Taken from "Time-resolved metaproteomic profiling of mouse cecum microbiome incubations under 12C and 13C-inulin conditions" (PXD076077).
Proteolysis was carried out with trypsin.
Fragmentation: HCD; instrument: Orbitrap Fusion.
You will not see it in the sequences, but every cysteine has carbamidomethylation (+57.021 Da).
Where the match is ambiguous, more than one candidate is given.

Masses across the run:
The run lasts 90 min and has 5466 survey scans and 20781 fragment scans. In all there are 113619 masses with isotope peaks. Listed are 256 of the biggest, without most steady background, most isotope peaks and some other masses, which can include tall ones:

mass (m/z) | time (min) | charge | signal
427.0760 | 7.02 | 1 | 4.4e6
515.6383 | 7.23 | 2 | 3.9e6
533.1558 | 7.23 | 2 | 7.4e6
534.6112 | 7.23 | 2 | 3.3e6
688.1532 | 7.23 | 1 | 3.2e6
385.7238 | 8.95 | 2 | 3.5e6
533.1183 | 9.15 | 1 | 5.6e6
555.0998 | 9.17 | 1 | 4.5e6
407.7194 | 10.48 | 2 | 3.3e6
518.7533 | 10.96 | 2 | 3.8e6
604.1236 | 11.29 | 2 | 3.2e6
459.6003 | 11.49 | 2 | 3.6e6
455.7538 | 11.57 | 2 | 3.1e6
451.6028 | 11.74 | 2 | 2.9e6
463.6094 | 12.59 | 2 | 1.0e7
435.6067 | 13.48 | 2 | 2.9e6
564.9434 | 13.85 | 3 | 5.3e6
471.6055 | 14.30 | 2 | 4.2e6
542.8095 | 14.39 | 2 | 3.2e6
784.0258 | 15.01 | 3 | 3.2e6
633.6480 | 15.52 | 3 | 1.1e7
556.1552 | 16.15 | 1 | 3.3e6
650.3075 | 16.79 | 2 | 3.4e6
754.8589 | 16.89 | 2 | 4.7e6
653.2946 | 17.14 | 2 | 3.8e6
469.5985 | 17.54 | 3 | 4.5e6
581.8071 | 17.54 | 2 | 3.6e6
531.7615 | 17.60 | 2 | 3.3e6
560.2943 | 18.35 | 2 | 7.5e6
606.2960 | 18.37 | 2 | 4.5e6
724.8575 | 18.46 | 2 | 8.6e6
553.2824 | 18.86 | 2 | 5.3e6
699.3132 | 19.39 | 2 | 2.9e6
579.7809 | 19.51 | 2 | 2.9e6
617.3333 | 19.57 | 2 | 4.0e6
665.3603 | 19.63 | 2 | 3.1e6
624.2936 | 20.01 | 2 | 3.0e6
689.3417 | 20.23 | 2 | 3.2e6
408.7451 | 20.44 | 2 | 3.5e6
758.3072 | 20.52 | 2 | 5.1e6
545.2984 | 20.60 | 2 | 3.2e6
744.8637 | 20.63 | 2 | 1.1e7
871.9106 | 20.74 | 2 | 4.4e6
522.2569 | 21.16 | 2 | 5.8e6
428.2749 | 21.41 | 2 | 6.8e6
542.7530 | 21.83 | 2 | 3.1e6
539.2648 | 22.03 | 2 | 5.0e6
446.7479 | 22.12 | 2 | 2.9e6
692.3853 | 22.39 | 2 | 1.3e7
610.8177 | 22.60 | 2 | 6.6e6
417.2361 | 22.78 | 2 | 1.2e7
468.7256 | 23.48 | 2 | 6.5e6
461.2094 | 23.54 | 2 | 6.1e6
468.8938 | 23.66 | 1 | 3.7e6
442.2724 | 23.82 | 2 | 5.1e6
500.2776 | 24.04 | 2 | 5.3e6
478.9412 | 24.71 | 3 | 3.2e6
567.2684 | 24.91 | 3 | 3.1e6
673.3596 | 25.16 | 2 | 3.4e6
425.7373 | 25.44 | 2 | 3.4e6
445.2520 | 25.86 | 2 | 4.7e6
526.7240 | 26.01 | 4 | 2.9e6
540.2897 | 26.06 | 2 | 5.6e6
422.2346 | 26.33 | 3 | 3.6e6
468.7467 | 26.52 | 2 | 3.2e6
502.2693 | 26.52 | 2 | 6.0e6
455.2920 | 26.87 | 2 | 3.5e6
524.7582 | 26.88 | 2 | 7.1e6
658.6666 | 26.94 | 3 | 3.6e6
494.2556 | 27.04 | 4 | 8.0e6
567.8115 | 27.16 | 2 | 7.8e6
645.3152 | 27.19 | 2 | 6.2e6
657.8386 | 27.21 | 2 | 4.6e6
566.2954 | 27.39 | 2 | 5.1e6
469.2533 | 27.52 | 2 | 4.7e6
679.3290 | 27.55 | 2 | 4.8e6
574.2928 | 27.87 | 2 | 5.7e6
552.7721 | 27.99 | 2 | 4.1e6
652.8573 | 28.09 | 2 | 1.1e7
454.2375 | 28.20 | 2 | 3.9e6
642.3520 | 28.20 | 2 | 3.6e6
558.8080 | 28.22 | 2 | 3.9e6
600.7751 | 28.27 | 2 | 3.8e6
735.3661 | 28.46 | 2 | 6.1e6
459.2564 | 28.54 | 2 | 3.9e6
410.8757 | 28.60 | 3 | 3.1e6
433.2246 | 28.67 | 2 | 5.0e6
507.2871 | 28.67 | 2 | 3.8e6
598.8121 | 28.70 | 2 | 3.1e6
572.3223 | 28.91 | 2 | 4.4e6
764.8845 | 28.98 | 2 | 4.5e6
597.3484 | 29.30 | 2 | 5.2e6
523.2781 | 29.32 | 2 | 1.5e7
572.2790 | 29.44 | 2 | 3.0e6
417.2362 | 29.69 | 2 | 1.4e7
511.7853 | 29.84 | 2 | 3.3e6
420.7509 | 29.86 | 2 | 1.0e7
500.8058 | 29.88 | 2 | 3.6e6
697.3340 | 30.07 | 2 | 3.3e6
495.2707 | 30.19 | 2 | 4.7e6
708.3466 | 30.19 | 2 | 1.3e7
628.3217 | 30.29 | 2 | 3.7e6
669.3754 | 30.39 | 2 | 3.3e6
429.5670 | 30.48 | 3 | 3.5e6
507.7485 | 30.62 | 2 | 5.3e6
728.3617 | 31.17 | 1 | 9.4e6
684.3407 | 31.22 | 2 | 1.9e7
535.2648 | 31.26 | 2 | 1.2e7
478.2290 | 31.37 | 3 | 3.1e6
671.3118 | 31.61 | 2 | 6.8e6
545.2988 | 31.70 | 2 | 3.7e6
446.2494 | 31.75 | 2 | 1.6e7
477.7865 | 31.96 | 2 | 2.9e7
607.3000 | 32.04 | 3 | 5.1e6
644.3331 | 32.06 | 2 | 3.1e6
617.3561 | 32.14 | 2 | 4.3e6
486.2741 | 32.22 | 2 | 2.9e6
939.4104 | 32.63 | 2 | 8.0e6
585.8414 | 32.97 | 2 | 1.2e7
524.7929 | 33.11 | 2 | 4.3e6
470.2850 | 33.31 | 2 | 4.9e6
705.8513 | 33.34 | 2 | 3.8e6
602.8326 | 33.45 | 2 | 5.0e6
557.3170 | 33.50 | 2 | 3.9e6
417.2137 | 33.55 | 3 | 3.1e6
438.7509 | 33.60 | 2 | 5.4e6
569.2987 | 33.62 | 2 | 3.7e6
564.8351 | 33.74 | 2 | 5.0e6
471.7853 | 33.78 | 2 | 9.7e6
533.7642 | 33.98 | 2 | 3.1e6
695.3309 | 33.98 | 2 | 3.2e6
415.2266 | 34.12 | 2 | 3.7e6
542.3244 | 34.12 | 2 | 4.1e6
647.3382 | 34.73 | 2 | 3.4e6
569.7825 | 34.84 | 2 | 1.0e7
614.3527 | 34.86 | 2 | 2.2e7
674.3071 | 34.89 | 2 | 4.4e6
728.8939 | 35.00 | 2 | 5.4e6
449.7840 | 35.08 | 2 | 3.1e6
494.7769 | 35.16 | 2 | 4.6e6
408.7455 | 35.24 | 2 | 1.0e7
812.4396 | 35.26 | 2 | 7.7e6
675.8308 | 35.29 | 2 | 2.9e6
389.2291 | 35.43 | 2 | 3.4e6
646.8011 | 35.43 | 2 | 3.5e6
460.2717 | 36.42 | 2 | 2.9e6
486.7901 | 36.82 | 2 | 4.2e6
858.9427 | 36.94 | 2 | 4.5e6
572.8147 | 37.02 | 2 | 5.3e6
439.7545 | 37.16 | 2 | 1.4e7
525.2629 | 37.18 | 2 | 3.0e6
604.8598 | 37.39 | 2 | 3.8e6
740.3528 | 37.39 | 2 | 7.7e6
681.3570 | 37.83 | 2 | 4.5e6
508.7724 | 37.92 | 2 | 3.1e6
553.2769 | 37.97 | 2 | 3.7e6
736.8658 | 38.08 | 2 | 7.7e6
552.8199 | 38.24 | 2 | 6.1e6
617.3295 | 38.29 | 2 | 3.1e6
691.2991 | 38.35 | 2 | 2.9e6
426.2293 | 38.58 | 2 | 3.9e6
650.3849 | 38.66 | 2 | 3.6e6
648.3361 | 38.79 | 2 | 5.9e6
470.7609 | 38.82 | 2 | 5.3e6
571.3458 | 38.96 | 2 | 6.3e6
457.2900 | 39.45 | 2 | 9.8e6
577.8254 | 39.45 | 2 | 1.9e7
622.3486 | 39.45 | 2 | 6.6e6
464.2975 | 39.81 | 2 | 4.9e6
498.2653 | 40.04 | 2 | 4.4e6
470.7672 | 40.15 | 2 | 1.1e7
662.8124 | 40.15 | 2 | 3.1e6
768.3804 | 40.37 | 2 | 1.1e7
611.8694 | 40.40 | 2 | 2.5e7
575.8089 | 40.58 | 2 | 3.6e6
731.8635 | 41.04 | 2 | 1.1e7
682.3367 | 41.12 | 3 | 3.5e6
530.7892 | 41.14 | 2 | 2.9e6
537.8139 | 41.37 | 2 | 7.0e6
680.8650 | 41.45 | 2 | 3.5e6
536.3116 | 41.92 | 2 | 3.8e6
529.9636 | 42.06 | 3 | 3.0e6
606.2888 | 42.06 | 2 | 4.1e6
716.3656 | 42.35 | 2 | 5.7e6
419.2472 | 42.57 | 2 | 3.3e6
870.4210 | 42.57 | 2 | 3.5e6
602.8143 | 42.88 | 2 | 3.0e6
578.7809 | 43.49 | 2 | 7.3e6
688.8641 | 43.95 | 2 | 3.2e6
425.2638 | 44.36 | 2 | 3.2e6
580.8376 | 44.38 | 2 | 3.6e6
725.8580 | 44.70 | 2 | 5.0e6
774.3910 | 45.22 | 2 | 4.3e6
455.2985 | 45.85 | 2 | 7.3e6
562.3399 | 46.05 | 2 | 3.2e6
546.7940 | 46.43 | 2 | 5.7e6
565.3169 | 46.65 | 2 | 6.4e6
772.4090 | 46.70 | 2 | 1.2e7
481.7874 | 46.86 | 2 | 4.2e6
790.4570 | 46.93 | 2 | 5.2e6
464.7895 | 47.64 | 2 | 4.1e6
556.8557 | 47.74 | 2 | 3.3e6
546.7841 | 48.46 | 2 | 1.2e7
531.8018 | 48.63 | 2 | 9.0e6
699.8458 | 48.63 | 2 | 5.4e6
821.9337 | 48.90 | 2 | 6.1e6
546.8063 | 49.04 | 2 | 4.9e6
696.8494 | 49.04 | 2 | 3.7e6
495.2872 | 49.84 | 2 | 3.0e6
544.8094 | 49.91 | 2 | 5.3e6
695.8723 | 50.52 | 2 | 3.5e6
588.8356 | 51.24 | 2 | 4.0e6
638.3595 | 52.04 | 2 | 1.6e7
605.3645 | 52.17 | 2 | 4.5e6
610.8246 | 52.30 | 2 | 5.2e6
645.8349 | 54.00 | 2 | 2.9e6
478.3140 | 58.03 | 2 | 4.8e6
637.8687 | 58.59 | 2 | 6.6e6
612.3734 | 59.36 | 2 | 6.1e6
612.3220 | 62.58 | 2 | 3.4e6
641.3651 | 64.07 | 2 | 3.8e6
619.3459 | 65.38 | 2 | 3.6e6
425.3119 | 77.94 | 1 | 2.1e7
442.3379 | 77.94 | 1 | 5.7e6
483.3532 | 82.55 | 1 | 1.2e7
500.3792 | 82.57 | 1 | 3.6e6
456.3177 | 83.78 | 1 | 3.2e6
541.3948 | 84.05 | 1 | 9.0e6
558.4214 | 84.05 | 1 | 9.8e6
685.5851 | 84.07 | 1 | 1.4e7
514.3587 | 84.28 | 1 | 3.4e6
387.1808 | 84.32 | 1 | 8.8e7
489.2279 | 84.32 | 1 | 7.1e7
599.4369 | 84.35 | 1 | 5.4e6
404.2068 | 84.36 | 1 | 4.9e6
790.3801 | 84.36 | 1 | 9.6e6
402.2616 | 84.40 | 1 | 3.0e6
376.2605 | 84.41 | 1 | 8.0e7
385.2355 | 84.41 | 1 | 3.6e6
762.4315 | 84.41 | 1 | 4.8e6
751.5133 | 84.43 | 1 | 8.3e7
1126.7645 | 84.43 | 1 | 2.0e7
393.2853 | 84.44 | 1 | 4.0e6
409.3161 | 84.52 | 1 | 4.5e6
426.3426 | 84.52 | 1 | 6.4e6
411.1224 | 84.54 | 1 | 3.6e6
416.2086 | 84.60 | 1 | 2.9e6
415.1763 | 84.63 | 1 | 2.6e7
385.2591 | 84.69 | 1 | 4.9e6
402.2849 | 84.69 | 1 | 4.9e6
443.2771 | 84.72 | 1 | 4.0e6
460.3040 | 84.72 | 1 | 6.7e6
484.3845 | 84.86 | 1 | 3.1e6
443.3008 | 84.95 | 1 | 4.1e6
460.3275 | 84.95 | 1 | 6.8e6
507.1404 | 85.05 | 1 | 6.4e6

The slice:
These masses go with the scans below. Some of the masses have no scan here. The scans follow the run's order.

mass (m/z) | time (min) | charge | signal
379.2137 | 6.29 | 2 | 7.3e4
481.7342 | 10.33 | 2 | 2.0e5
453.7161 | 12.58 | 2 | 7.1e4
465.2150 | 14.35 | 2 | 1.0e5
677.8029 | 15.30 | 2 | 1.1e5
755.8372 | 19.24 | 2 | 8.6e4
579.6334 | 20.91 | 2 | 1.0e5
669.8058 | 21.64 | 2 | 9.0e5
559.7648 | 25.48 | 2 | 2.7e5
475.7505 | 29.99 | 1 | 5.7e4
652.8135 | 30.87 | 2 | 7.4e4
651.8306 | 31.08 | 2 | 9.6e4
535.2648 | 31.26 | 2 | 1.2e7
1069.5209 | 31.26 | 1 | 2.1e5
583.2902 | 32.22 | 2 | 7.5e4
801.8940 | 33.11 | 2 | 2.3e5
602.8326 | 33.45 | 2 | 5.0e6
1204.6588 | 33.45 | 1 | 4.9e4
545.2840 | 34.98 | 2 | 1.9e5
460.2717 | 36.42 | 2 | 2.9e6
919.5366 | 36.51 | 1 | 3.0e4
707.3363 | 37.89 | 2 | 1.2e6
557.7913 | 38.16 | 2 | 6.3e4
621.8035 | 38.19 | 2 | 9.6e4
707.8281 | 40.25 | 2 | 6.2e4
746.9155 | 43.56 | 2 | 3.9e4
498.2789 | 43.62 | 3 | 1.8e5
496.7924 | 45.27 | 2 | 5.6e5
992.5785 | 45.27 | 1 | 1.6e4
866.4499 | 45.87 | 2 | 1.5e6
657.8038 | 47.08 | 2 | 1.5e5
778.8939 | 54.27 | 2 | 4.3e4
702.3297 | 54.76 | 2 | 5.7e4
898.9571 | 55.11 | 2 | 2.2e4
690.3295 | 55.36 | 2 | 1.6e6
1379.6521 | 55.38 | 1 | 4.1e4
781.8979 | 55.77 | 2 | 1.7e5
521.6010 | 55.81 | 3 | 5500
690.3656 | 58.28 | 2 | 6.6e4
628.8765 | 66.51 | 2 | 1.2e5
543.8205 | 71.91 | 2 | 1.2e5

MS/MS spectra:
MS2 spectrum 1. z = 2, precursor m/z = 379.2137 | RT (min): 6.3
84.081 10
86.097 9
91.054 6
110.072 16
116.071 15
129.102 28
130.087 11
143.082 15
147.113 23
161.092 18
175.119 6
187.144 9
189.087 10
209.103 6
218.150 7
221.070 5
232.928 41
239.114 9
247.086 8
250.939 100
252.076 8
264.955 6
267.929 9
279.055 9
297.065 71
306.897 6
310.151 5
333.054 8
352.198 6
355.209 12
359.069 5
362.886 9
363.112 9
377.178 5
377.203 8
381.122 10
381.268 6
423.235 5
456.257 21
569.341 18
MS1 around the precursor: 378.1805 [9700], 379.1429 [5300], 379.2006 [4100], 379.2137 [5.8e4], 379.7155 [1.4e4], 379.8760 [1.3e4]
Possible identities:
* STLTHAK, probability 99%
Peak annotations: 84.081 imm(K-NH3), 86.097 imm(L/I), 110.072 imm(H), 129.102 y_1-H2O, 130.087 y_1-NH3, 147.113 y_1, 161.092 a_2, 189.087 b_2, 218.150 y_2, 310.151 internal-THA, 352.198 internal-LTH, 355.209 y_3, 423.235 internal-LTHA, 456.257 y_4, 569.341 y_5

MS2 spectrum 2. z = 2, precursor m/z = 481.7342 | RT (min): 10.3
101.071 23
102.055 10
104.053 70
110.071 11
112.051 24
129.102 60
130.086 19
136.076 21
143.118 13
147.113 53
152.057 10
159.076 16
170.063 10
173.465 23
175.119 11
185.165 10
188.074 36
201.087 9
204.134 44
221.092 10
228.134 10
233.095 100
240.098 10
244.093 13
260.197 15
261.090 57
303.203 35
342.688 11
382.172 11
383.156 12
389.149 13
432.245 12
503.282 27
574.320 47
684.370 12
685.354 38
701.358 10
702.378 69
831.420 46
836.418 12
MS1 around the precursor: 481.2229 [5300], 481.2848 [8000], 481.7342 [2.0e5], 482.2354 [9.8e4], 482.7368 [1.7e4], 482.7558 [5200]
Possible identities:
* MEQAAEVGK, probability 99%
Peak annotations: 101.071 imm(Q), 102.055 imm(E), 104.053 imm(M), 129.102 y_1-H2O, 130.086 y_1-NH3, 147.113 y_1, 201.087 internal-AE, 204.134 y_2, 233.095 a_2, 261.090 b_2, 303.203 y_3, 342.688 y_7-H2O^2, 389.149 b_3, 432.245 y_4, 503.282 y_5, 574.320 y_6, 684.370 y_7-H2O, 685.354 y_7-NH3, 702.378 y_7, 831.420 y_8

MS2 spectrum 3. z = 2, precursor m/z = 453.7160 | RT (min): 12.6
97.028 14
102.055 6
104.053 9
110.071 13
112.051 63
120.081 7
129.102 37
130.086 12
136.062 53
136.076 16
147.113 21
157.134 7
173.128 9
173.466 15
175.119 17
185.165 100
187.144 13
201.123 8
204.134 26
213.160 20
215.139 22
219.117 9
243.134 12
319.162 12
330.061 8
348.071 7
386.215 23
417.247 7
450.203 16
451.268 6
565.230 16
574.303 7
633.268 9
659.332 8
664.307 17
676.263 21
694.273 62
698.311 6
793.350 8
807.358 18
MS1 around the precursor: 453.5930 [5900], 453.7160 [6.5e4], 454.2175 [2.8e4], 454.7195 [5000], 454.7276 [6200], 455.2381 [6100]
Possible identities:
* VIEDMDGK, probability 99%
Peak annotations: 102.055 imm(E), 104.053 imm(M), 129.102 y_1-H2O, 130.086 y_1-NH3, 147.113 y_1, 185.165 a_2, 204.134 y_2, 213.160 b_2, 215.139 internal-IE-CO, 243.134 internal-IE, 319.162 y_3, 450.203 y_4, 565.230 y_5, 676.263 y_6-H2O, 694.273 y_6, 807.358 y_7

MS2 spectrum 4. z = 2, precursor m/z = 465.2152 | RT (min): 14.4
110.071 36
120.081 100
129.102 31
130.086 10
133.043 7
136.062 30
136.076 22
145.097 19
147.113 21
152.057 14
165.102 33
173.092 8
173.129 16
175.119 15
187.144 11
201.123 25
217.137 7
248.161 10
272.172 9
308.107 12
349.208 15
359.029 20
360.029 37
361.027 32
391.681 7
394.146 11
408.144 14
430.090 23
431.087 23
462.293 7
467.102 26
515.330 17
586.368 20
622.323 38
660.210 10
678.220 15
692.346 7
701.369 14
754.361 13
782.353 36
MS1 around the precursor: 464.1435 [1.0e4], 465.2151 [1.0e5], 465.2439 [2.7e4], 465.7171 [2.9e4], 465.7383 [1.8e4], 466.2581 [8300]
Possible identities:
* FCCLTTK, probability 99%
Peak annotations: 120.081 imm(F), 129.102 y_1-H2O, 130.086 y_1-NH3, 133.043 imm(C(cam)), 147.113 y_1, 248.161 y_2, 308.107 b_2, 349.208 y_3, 391.681 y_6^2, 462.293 y_4, 622.323 y_5, 782.353 y_6

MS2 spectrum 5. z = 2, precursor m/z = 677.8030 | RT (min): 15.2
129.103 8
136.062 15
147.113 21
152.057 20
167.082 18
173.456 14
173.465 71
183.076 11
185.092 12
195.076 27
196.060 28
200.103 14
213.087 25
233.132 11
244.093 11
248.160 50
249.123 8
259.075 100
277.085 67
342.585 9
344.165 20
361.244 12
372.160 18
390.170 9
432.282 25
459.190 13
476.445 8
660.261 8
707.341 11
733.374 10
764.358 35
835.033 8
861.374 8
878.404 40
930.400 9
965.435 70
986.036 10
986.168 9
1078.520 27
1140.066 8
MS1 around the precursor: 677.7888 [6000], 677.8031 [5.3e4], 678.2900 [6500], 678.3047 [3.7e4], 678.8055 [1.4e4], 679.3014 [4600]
Possible identities:
* EM(ox)ISNGCDAITK, probability 99%
Peak annotations: 129.103 y_1-H2O, 147.113 y_1, 213.087 b_2-CH4SO, 248.160 y_2, 259.075 b_2-H2O, 277.085 b_2, 361.244 y_3, 372.160 b_3-H2O, 390.170 b_3, 432.282 y_4, 459.190 b_4-H2O, 707.341 y_6, 764.358 y_7, 861.374 y_8-NH3, 878.404 y_8, 965.435 y_9, 1078.520 y_10

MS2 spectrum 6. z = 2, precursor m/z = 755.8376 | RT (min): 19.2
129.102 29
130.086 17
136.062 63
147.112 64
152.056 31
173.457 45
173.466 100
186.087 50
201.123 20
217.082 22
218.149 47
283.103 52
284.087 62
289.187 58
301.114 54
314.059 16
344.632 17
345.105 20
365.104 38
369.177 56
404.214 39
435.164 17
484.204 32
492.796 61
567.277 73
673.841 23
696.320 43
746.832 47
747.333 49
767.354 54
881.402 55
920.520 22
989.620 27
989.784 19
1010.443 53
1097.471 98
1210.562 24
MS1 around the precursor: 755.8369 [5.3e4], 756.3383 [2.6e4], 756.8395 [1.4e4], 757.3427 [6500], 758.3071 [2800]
Possible identities:
* QGDLSENAEYDAAK, probability 99%
Peak annotations: 129.102 y_1-H2O, 130.086 y_1-NH3, 147.112 y_1, 186.087 b_2, 201.123 y_2-NH3, 217.082 internal-SE, 218.149 y_2, 283.103 b_3-H2O, 284.087 b_3-NH3, 289.187 y_3, 301.114 b_3, 404.214 y_4, 484.204 b_5-NH3, 567.277 y_5, 696.320 y_6, 746.832 precursor-H2O^2, 747.333 precursor-H2O^2+i, 767.354 y_7, 881.402 y_8, 1010.443 y_9, 1097.471 y_10, 1210.562 y_11

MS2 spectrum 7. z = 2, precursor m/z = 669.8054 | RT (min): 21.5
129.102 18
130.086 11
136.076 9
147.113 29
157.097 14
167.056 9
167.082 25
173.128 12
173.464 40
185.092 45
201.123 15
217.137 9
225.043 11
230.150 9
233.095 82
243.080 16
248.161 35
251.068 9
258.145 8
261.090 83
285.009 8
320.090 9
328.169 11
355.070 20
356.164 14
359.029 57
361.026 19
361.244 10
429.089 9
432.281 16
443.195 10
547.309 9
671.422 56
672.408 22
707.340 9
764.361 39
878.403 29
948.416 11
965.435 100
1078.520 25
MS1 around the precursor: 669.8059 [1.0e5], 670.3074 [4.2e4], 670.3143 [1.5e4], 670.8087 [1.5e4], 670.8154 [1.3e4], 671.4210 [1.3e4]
Against scan 5, this peptide measures about 16.00 Da lighter. Recurring here: scan 5's y_2, y_3, y_4, y_6, y_7, y_8, y_9 and y_10. Moved by the same mass: scan 5's b_2 to 261.090.
Possible identities:
* EMISNGCDAITK, probability 99%
Peak annotations: 129.102 y_1-H2O, 130.086 y_1-NH3, 147.113 y_1, 173.128 internal-IS-CO, 201.123 internal-IS, 230.150 y_2-H2O, 233.095 a_2, 243.080 b_2-H2O, 248.161 y_2, 261.090 b_2, 356.164 b_3-H2O, 361.244 y_3, 432.281 y_4, 443.195 b_4-H2O, 547.309 y_5, 707.340 y_6, 764.361 y_7, 878.403 y_8, 948.416 y_9-NH3, 965.435 y_9, 1078.520 y_10

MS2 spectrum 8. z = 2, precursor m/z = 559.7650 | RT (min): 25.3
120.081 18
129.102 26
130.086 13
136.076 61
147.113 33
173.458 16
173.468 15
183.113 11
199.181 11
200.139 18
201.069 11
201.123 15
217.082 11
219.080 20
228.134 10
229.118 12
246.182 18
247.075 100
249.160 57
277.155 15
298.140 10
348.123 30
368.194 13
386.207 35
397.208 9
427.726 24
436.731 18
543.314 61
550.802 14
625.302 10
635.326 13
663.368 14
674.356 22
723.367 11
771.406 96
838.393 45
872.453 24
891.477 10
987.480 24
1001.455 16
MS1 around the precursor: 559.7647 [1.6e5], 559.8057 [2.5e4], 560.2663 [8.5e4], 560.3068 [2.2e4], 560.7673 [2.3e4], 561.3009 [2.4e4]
Possible identities:
* MDTPMPEAVK, probability 99%
Peak annotations: 129.102 y_1-H2O, 130.086 y_1-NH3, 147.113 y_1, 217.082 internal-DT, 219.080 a_2, 246.182 y_2, 247.075 b_2, 298.140 internal-PEA, 348.123 b_3, 386.207 y_7^2, 397.208 internal-PEAV, 427.726 y_8-H2O^2, 436.731 y_8^2, 543.314 y_5, 625.302 internal-PMPEAV, 674.356 y_6, 771.406 y_7, 872.453 y_8, 987.480 y_9

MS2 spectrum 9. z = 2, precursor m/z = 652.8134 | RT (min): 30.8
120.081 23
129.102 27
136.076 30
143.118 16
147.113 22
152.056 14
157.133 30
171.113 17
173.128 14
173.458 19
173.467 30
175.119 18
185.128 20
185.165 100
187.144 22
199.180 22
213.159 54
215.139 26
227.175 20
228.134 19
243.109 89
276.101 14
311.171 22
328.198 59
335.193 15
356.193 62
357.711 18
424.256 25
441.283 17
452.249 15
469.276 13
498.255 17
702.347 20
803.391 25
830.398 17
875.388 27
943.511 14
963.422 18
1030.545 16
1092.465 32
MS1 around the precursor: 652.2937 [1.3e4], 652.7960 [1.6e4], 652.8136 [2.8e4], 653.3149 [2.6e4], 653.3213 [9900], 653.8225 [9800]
Possible identities:
* VLECTGFYTSK, probability 99%
Peak annotations: 120.081 imm(F), 129.102 y_1-H2O, 136.076 imm(Y), 147.113 y_1, 185.165 a_2, 213.159 b_2, 335.193 y_3, 498.255 y_4, 702.347 y_6, 803.391 y_7, 963.422 y_8, 1092.465 y_9

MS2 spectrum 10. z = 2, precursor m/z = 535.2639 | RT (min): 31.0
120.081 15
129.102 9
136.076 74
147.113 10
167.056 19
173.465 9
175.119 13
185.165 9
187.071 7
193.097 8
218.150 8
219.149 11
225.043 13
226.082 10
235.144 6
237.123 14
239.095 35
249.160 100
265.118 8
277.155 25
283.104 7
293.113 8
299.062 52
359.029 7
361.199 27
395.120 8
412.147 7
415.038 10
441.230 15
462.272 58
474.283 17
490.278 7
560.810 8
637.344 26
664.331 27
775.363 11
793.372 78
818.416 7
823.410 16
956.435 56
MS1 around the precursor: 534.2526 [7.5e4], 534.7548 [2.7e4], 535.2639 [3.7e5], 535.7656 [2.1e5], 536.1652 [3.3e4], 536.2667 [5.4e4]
Possible identities:
* IYESDPFAK, probability 99%
Peak annotations: 120.081 imm(F), 129.102 y_1-H2O, 136.076 imm(Y), 147.113 y_1, 218.150 y_2, 249.160 a_2, 265.118 internal-YE-CO, 277.155 b_2, 293.113 internal-YE, 462.272 y_4, 664.331 y_6, 775.363 y_7-H2O, 793.372 y_7, 956.435 y_8

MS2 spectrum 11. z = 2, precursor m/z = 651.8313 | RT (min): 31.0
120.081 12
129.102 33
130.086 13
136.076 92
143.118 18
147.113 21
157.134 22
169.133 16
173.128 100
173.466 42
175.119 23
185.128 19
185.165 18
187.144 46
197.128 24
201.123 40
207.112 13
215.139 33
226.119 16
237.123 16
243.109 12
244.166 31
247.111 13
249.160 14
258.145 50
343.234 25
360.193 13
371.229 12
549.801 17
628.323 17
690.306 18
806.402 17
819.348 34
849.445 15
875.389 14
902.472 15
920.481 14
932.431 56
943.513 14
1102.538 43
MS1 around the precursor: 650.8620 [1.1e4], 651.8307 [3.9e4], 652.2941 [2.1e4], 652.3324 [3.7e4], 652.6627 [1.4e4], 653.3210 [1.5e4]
Possible identities:
* SIGIIEQEEER, probability 99%
Peak annotations: 173.128 a_2, 175.119 y_1, 201.123 b_2, 258.145 b_3, 343.234 a_4, 371.229 b_4, 690.306 y_5, 819.348 y_6, 932.431 y_7, 1102.538 y_9

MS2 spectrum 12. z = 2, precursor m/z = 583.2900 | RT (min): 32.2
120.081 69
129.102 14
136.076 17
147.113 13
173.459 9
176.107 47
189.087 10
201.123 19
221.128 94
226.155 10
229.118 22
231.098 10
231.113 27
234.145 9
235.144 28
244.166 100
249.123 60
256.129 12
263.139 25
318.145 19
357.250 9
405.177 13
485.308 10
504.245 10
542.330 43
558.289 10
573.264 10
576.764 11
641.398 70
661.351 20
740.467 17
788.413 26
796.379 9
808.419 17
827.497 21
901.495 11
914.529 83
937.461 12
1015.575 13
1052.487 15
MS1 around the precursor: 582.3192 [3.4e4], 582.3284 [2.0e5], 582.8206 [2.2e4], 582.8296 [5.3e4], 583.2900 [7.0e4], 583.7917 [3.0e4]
Possible identities:
* LDEFGEQLSK, probability 95%
Peak annotations: 120.081 imm(F), 129.102 y_1-H2O, 147.113 y_1, 201.123 a_2, 229.118 b_2, 234.145 y_2, 661.351 y_6, 808.419 y_7, 937.461 y_8, 1052.487 y_9

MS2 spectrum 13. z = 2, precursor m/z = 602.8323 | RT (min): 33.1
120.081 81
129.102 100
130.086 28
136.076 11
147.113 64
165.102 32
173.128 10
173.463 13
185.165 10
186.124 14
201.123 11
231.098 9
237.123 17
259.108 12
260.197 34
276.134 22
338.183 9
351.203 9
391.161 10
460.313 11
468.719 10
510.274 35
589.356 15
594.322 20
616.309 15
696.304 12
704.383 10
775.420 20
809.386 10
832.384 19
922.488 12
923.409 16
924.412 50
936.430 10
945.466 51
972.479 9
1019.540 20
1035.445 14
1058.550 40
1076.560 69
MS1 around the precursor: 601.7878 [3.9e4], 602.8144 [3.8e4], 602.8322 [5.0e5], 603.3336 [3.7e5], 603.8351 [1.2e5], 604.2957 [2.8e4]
Possible identities:
* KGPFADESLLK, probability 99%
Peak annotations: 120.081 imm(F), 129.102 y_1-H2O, 130.086 y_1-NH3, 147.113 y_1, 173.128 internal-SL-CO, 186.124 b_2, 201.123 internal-SL, 260.197 y_2, 460.313 y_4, 510.274 y_9^2, 589.356 y_5, 594.322 precursor-NH3^2, 616.309 b_6, 704.383 y_6, 775.420 y_7, 832.384 b_8, 922.488 y_8, 945.466 b_9, 1019.540 y_9, 1058.550 b_10, 1076.560 y_10

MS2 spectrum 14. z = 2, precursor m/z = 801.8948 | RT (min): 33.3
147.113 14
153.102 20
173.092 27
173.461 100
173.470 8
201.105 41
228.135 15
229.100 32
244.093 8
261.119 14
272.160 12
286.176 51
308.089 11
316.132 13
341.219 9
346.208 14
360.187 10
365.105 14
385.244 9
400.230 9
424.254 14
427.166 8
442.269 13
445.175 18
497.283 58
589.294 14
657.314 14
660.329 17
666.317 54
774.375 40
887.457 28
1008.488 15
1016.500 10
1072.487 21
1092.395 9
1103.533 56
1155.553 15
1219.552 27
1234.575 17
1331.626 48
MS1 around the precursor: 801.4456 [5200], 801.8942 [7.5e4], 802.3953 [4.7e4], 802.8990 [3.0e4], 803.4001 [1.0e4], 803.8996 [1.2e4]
Possible identities:
* TGIPMSEINANEAQK, probability 99%
Peak annotations: 147.113 y_1, 272.160 b_3, 316.132 internal-PMS, 346.208 y_3, 445.175 internal-PMSE, 589.294 y_5, 657.314 y_12-H2O^2, 660.329 y_6, 666.317 y_12^2, 774.375 y_7, 887.457 y_8, 1016.500 y_9, 1103.533 y_10, 1234.575 y_11, 1331.626 y_12

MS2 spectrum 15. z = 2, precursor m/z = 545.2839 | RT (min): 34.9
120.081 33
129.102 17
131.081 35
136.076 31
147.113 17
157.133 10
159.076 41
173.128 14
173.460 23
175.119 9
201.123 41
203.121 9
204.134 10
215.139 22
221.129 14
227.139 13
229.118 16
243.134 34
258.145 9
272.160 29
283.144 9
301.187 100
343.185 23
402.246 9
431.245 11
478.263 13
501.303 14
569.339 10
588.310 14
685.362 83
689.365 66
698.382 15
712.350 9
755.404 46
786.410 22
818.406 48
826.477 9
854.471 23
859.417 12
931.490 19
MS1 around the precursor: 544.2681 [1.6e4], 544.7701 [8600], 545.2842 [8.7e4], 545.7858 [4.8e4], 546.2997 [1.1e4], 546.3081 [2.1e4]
Possible identities:
* SALEGMSLPGK, probability 99%
Peak annotations: 129.102 y_1-H2O, 131.081 a_2, 147.113 y_1, 159.076 b_2, 204.134 y_2, 272.160 b_3, 301.187 y_3, 501.303 y_5, 689.365 y_7, 818.406 y_8, 931.490 y_9

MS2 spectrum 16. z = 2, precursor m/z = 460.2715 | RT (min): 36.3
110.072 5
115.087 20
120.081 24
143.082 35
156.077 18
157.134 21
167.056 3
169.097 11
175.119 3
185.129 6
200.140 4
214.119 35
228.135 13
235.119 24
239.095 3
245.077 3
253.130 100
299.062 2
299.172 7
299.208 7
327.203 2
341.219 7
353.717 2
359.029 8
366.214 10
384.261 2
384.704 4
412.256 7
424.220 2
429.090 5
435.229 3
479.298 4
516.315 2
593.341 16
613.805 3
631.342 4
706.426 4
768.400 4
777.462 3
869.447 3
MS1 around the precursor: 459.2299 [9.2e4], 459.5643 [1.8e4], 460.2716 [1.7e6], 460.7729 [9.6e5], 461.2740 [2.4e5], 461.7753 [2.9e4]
Possible identities:
* AAAINIIPH, probability 99%
Peak annotations: 110.072 imm(H), 115.087 a_2, 143.082 b_2, 156.077 y_1, 157.134 internal-AI-CO, 185.129 internal-AI, 200.140 internal-IN-CO, 214.119 b_3, 228.135 internal-IN, 235.119 y_2-H2O, 253.130 y_2, 299.172 internal-AIN, 299.208 a_4, 327.203 b_4, 341.219 internal-INI, 353.717 y_6^2, 366.214 y_3, 412.256 internal-AINI, 424.220 b_5-NH3, 479.298 y_4, 593.341 y_5, 706.426 y_6, 777.462 y_7

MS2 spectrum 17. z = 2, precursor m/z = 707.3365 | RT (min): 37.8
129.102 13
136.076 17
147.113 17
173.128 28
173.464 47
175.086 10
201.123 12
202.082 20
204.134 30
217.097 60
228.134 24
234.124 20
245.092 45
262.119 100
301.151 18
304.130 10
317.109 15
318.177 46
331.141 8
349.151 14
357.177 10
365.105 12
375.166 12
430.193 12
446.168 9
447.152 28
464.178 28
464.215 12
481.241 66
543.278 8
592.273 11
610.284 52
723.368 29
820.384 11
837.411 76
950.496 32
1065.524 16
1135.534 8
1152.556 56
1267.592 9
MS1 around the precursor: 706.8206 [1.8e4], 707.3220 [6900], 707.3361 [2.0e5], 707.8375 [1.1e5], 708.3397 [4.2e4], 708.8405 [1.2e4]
Possible identities:
* FNSDINLEYNGK, probability 99%
Peak annotations: 129.102 y_1-H2O, 136.076 imm(Y), 147.113 y_1, 202.082 internal-NS, 204.134 y_2, 228.134 internal-IN, 234.124 a_2, 245.092 b_2-NH3, 262.119 b_2, 301.151 y_3-NH3, 317.109 internal-NSD, 318.177 y_3, 331.141 b_3-H2O, 349.151 b_3, 357.177 internal-NLE, 430.193 internal-NSDI, 446.168 b_4-H2O, 447.152 b_4-NH3, 464.178 b_4, 464.215 y_4-NH3, 481.241 y_4, 592.273 y_5-H2O, 610.284 y_5, 723.368 y_6, 820.384 y_7-NH3, 837.411 y_7, 950.496 y_8, 1065.524 y_9, 1135.534 y_10-NH3, 1152.556 y_10

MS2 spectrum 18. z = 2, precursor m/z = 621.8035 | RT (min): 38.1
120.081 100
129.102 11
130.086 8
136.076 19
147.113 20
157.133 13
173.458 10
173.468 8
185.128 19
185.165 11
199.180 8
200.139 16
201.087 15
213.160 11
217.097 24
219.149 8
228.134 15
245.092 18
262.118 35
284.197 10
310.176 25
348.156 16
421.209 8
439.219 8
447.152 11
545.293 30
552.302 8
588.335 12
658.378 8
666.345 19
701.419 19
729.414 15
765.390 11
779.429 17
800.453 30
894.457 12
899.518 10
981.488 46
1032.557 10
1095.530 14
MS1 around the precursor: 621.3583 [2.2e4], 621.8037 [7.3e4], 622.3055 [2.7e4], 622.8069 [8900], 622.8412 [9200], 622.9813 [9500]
Possible identities:
* FNSDINLEYK, probability 99%
Peak annotations: 120.081 imm(F), 129.102 y_1-H2O, 130.086 y_1-NH3, 136.076 imm(Y), 147.113 y_1, 200.139 internal-IN-CO, 228.134 internal-IN, 245.092 b_2-NH3, 262.118 b_2, 310.176 y_2, 421.209 y_3-H2O, 439.219 y_3, 447.152 b_4-NH3, 552.302 y_4, 666.345 y_5, 779.429 y_6, 894.457 y_7, 981.488 y_8, 1095.530 y_9

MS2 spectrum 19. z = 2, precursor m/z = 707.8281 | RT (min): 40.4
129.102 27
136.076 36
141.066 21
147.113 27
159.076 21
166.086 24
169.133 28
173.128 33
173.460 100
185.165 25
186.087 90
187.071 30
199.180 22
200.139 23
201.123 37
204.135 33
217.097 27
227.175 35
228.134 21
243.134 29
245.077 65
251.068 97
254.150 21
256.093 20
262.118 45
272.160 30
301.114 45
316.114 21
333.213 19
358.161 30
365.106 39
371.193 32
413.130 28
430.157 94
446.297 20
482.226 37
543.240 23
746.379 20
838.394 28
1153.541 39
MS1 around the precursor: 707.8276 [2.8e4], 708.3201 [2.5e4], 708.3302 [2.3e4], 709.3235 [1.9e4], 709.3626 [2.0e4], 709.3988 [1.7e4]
Against scan 17, the neutral mass is about 0.98 Da heavier. Shared peaks include scan 17's b_2, y_1 and y_2. Shifted by that mass: scan 17's y_4 to 482.226, y_7 to 838.394, y_10 to 1153.541.
Possible identities:
* FNSDINLEYN(deam)GK, probability 85%
Peak annotations: 129.102 y_1-H2O, 136.076 imm(Y), 147.113 y_1, 204.135 y_2, 262.118 b_2, 482.226 y_4, 838.394 y_7, 1153.541 y_10

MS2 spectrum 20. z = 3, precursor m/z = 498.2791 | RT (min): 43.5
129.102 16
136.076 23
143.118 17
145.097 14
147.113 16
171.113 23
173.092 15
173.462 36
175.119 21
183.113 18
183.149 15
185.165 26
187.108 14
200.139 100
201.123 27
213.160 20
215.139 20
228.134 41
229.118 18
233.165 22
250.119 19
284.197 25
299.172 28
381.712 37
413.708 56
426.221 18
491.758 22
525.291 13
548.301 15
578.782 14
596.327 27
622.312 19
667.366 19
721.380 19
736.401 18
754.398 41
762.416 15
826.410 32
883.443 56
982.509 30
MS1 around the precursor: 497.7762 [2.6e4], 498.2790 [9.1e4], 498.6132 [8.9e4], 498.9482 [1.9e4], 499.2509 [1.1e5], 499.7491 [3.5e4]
Possible identities:
* NLAVIVESAAVNHR, probability 99%
Peak annotations: 143.118 internal-AV-CO, 171.113 internal-AV, 175.119 y_1, 185.165 internal-VI-CO, 200.139 a_2, 201.123 internal-VE-CO, 213.160 internal-VI, 228.134 b_2, 229.118 internal-VE, 284.197 internal-LAV, 299.172 b_3, 426.221 y_3, 491.758 y_9^2, 525.291 y_4, 548.301 y_10^2, 596.327 y_5, 667.366 y_6, 754.398 y_7, 883.443 y_8, 982.509 y_9

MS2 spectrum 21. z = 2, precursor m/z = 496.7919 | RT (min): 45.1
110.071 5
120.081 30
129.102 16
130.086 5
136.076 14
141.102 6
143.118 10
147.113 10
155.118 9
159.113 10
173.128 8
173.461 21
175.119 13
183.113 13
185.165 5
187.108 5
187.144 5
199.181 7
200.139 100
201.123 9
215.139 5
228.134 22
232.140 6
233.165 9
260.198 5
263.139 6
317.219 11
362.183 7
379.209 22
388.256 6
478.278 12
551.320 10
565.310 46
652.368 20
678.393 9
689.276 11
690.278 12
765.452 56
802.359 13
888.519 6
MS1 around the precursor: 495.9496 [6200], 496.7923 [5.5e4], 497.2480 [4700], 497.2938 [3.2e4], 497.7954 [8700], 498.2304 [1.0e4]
Possible identities:
* NLLTYAGLK, probability 99%
Peak annotations: 129.102 y_1-H2O, 130.086 y_1-NH3, 136.076 imm(Y), 147.113 y_1, 187.144 internal-LT-CO, 200.139 a_2, 215.139 internal-LT, 228.134 b_2, 260.198 y_2, 317.219 y_3, 388.256 y_4, 551.320 y_5, 652.368 y_6, 765.452 y_7

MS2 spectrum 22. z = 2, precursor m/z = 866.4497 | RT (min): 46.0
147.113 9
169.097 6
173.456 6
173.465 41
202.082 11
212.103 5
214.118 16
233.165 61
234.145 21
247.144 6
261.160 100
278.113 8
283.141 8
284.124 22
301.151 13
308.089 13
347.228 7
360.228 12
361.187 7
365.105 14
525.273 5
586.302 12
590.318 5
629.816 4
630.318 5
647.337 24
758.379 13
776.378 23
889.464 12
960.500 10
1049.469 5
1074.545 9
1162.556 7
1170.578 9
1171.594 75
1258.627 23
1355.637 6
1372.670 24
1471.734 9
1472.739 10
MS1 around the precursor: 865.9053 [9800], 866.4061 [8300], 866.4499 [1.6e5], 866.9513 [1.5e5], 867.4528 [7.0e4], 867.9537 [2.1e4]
Possible identities:
* LFVNSPNALEGNE(me)VSK, probability 65%
Peak annotations: 147.113 y_1, 202.082 internal-NS, 212.103 internal-PN, 214.118 internal-VN, 233.165 a_2, 234.145 y_2, 247.144 internal-FV, 261.160 b_2, 283.141 internal-PNA, 301.151 internal-VNS, 360.228 b_3, 361.187 internal-FVN, 586.302 y_11^2, 590.318 y_5, 629.816 y_12^2, 630.318 y_12^2+i, 647.337 y_6, 776.378 y_7, 889.464 y_8, 960.500 y_9, 1074.545 y_10, 1171.594 y_11, 1258.627 y_12, 1355.637 y_13-NH3, 1372.670 y_13, 1471.734 y_14, 1472.739 y_14+i

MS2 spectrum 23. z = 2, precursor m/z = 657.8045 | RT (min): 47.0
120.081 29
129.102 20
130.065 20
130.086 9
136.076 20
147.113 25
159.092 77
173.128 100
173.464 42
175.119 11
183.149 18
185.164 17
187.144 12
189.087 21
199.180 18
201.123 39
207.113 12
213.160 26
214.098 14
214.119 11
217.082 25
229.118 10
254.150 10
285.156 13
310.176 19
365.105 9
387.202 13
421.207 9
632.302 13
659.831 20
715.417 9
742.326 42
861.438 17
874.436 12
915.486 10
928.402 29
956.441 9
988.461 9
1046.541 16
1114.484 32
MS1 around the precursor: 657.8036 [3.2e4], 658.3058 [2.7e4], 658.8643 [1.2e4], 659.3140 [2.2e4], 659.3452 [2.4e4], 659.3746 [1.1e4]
Possible identities:
* TVWWTSDEYK, probability 99%
Peak annotations: 129.102 y_1-H2O, 130.086 y_1-NH3, 136.076 imm(Y), 147.113 y_1, 159.092 imm(W), 173.128 a_2, 189.087 internal-TS, 201.123 b_2, 310.176 y_2, 387.202 b_3, 421.207 y_3-H2O, 742.326 y_6, 928.402 y_7, 1114.484 y_8

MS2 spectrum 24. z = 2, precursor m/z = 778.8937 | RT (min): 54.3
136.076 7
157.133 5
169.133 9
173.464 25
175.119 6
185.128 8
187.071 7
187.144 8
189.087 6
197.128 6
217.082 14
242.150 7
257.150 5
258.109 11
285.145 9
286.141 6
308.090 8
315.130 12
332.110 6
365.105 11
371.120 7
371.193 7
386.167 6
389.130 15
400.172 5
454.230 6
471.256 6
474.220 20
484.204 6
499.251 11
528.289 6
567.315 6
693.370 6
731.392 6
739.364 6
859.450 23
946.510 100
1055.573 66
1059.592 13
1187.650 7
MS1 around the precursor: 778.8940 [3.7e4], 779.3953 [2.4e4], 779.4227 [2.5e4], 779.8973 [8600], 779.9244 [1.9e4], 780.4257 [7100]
Possible identities:
* SEDGLPVGAGLEDLGK, probability 90%
Peak annotations: 189.087 a_2, 217.082 b_2, 242.150 internal-AGL, 286.141 internal-DGL, 332.110 b_3, 371.120 b_4-H2O, 371.193 internal-AGLE, 389.130 b_4, 484.204 b_5-H2O, 528.289 y_11^2, 731.392 y_7, 859.450 y_9, 1055.573 y_11

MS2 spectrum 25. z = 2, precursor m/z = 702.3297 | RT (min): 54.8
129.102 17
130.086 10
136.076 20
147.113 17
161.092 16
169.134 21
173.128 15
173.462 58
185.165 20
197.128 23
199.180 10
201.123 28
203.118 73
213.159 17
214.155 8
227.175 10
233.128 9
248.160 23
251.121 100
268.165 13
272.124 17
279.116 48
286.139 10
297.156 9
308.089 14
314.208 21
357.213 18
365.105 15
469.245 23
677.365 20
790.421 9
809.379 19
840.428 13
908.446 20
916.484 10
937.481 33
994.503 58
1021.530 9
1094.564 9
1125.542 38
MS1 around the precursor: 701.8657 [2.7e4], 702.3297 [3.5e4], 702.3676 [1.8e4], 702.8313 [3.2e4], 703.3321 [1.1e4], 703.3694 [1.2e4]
Possible identities:
* FMMGPYGCLVTK, probability 99%
Peak annotations: 129.102 y_1-H2O, 130.086 y_1-NH3, 136.076 imm(Y), 147.113 y_1, 173.128 internal-VT-CO, 185.165 internal-LV-CO, 201.123 internal-VT, 213.159 internal-LV, 248.160 y_2, 251.121 a_2, 279.116 b_2, 314.208 internal-LVT, 469.245 y_8^2, 677.365 y_6, 840.428 y_7, 937.481 y_8, 994.503 y_9, 1125.542 y_10

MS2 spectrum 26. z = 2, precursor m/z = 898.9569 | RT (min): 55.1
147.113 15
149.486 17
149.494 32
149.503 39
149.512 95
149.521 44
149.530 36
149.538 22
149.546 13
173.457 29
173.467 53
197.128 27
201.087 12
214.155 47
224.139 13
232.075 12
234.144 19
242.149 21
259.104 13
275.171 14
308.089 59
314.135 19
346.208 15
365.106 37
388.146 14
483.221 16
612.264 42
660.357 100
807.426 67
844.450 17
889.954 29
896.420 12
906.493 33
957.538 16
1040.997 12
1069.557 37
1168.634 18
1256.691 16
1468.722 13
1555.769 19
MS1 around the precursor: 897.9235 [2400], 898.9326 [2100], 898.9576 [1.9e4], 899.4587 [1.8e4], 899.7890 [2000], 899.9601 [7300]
Possible identities:
* QLSGNEVYVFPTDISK, probability 99%
Peak annotations: 147.113 y_1, 214.155 a_2, 224.139 b_2-H2O, 234.144 y_2, 242.149 b_2, 259.104 internal-SGN, 314.135 internal-PTD, 388.146 internal-SGNE, 483.221 b_5-NH3, 612.264 b_6-NH3, 660.357 y_6, 807.426 y_7, 889.954 precursor-H2O^2, 906.493 y_8, 1069.557 y_9, 1168.634 y_10, 1468.722 y_13, 1555.769 y_14

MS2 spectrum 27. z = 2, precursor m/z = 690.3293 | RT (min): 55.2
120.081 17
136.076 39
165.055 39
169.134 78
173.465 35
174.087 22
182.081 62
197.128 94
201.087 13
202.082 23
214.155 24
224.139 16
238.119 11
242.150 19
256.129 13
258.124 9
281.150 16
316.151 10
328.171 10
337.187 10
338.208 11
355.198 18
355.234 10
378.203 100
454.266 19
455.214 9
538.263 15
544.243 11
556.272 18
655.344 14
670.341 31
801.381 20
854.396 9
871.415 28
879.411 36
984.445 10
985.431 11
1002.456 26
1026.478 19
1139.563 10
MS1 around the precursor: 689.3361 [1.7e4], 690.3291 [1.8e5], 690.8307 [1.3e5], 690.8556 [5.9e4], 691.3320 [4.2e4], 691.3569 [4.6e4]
Possible identities:
* NSPGTVVTDMPVY, probability 99%
Peak annotations: 136.076 imm(Y), 174.087 a_2, 182.081 y_1, 202.082 b_2, 238.119 internal-PGT-H2O, 256.129 internal-PGT, 281.150 y_2, 316.151 internal-VTD, 328.171 internal-MPV, 355.198 internal-PGTV, 378.203 y_3, 454.266 internal-PGTVV, 538.263 b_6-H2O, 556.272 b_6, 655.344 b_7, 854.396 b_9-NH3, 871.415 b_9, 984.445 b_10-H2O, 985.431 b_10-NH3, 1002.456 b_10

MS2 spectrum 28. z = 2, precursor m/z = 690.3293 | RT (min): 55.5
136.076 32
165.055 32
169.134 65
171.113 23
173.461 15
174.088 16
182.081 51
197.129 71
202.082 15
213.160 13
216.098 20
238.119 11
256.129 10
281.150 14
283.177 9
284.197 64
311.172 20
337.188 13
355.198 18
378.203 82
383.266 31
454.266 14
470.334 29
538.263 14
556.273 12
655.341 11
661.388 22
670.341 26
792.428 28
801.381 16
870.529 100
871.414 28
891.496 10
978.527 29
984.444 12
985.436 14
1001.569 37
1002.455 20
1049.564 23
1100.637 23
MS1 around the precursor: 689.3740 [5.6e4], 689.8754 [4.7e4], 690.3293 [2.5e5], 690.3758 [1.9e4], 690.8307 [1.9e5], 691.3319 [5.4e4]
Same precursor as scan 27 and at about the same time. The peaks in common include scan 27's b_2, b_6, b_7, b_9, b_10, y_1, y_2 and y_3.
Possible identities:
* NSPGTVVTDMPVY, probability 99%
Peak annotations: 136.076 imm(Y), 174.088 a_2, 182.081 y_1, 202.082 b_2, 238.119 internal-PGT-H2O, 256.129 internal-PGT, 281.150 y_2, 355.198 internal-PGTV, 378.203 y_3, 454.266 internal-PGTVV, 538.263 b_6-H2O, 556.273 b_6, 655.341 b_7, 871.414 b_9, 984.444 b_10-H2O, 985.436 b_10-NH3, 1002.455 b_10

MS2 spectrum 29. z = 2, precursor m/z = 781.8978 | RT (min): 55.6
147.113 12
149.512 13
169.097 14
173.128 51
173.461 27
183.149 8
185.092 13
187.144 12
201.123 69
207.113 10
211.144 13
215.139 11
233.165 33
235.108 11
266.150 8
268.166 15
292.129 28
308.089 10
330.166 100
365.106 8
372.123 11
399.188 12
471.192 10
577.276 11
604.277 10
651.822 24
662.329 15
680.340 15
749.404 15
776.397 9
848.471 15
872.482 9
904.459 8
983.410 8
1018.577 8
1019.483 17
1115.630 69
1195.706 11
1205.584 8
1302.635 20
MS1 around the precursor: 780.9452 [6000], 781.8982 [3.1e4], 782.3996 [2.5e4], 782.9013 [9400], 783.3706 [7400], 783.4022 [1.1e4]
Possible identities:
* FIPSVDQGLQEAMK, probability 90%
Peak annotations: 147.113 y_1, 233.165 a_2, 651.822 y_12^2, 776.397 y_7, 904.459 y_8, 1019.483 y_9, 1205.584 y_11, 1302.635 y_12

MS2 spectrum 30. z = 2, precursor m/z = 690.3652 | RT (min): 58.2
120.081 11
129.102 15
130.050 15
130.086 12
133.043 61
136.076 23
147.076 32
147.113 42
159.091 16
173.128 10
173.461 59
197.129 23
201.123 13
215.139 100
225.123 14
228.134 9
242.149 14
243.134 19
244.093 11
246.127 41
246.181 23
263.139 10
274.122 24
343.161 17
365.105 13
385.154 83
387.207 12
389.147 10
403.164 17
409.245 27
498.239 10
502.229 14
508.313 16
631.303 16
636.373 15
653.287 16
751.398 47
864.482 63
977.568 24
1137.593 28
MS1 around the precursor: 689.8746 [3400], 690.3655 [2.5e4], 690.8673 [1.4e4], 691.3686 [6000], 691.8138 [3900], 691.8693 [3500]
Possible identities:
* EICLLDQVYVK, probability 60%
* EICLIDQVYVK, probability 35%
Peak annotations (first sequence): 129.102 y_1-H2O, 130.086 y_1-NH3, 133.043 imm(C(cam)), 136.076 imm(Y), 147.113 y_1, 215.139 a_2, 225.123 b_2-H2O, 228.134 internal-QV, 243.134 b_2, 244.093 internal-DQ, 246.127 internal-IC-CO, 246.181 y_2, 263.139 internal-VY, 274.122 internal-IC, 343.161 internal-DQV, 385.154 b_3-H2O, 387.207 internal-ICL, 403.164 b_3, 409.245 y_3, 498.239 b_4-H2O, 502.229 internal-CLLD, 508.313 y_4, 636.373 y_5, 751.398 y_6, 864.482 y_7, 977.568 y_8, 1137.593 y_9

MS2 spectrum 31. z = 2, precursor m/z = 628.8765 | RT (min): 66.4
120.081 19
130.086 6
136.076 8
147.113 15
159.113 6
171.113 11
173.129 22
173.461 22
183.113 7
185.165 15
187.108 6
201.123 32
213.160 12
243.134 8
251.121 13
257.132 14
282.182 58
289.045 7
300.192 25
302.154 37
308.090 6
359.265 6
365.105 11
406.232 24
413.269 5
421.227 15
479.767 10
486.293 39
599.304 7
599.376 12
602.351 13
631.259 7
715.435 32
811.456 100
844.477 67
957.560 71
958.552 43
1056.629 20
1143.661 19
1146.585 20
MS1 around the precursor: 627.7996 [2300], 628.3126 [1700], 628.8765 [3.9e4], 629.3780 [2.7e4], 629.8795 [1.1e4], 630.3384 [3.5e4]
Possible identities:
* LSVLELNELVK, probability 99%
Peak annotations: 130.086 y_1-NH3, 147.113 y_1, 159.113 internal-SV-CO, 173.129 a_2, 183.113 b_2-H2O, 185.165 internal-VL-CO, 187.108 internal-SV, 201.123 b_2, 213.160 internal-VL, 243.134 internal-LE, 282.182 b_3-H2O, 300.192 b_3, 359.265 y_3, 602.351 y_5, 715.435 y_6, 844.477 y_7, 957.560 y_8, 1056.629 y_9, 1143.661 y_10

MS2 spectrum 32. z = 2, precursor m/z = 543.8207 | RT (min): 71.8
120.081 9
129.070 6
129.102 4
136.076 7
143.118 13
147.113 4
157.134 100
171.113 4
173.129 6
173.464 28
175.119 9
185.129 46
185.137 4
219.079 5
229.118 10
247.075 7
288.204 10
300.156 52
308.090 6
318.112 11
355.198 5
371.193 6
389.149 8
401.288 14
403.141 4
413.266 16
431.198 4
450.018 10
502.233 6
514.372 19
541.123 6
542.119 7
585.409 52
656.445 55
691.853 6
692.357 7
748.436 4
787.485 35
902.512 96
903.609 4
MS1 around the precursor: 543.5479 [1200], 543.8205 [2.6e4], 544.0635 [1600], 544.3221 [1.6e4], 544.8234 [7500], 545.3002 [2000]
Possible identities:
* ALDMAALLLR, probability 99%
Peak annotations: 157.134 a_2, 175.119 y_1, 185.129 b_2, 219.079 internal-DM-CO, 229.118 internal-LD, 247.075 internal-DM, 288.204 y_2, 300.156 b_3, 318.112 internal-DMA, 389.149 internal-DMAA, 401.288 y_3, 431.198 b_4, 502.233 b_5, 514.372 y_4, 585.409 y_5, 656.445 y_6, 787.485 y_7, 902.512 y_8

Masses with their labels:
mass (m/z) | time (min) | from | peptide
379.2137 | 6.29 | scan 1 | STLTHAK
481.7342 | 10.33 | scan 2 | MEQAAEVGK
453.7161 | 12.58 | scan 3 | VIEDMDGK
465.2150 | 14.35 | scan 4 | FCCLTTK
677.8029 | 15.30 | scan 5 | EM(ox)ISNGCDAITK
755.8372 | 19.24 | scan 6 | QGDLSENAEYDAAK
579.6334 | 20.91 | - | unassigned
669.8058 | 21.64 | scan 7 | EMISNGCDAITK
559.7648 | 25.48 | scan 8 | MDTPMPEAVK
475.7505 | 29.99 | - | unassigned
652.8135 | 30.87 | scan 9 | VLECTGFYTSK
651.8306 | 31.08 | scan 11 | SIGIIEQEEER
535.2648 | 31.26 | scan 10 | IYESDPFAK
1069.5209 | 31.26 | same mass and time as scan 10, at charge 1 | IYESDPFAK
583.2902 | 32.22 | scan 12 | LDEFGEQLSK
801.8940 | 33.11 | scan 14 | TGIPMSEINANEAQK
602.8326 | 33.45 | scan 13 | KGPFADESLLK
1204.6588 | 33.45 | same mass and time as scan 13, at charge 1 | KGPFADESLLK
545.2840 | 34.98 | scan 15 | SALEGMSLPGK
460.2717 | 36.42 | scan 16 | AAAINIIPH
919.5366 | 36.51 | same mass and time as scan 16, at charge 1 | AAAINIIPH
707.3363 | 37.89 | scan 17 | FNSDINLEYNGK
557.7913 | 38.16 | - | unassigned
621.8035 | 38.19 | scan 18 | FNSDINLEYK
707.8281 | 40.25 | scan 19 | FNSDINLEYN(deam)GK
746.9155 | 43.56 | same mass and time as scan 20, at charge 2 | NLAVIVESAAVNHR
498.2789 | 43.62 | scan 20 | NLAVIVESAAVNHR
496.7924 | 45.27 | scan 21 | NLLTYAGLK
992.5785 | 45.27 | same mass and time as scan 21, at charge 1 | NLLTYAGLK
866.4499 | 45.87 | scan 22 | LFVNSPNALEGNE(me)VSK (uncertain)
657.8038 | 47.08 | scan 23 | TVWWTSDEYK
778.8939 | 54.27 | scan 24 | SEDGLPVGAGLEDLGK
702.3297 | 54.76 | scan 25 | FMMGPYGCLVTK
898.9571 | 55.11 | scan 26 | QLSGNEVYVFPTDISK
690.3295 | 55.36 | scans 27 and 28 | NSPGTVVTDMPVY
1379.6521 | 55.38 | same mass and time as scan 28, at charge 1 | NSPGTVVTDMPVY
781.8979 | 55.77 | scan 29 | FIPSVDQGLQEAMK
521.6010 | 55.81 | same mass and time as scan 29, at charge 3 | FIPSVDQGLQEAMK
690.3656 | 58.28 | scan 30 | EICLLDQVYVK (I or L uncertain)
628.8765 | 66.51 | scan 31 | LSVLELNELVK
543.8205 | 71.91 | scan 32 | ALDMAALLLR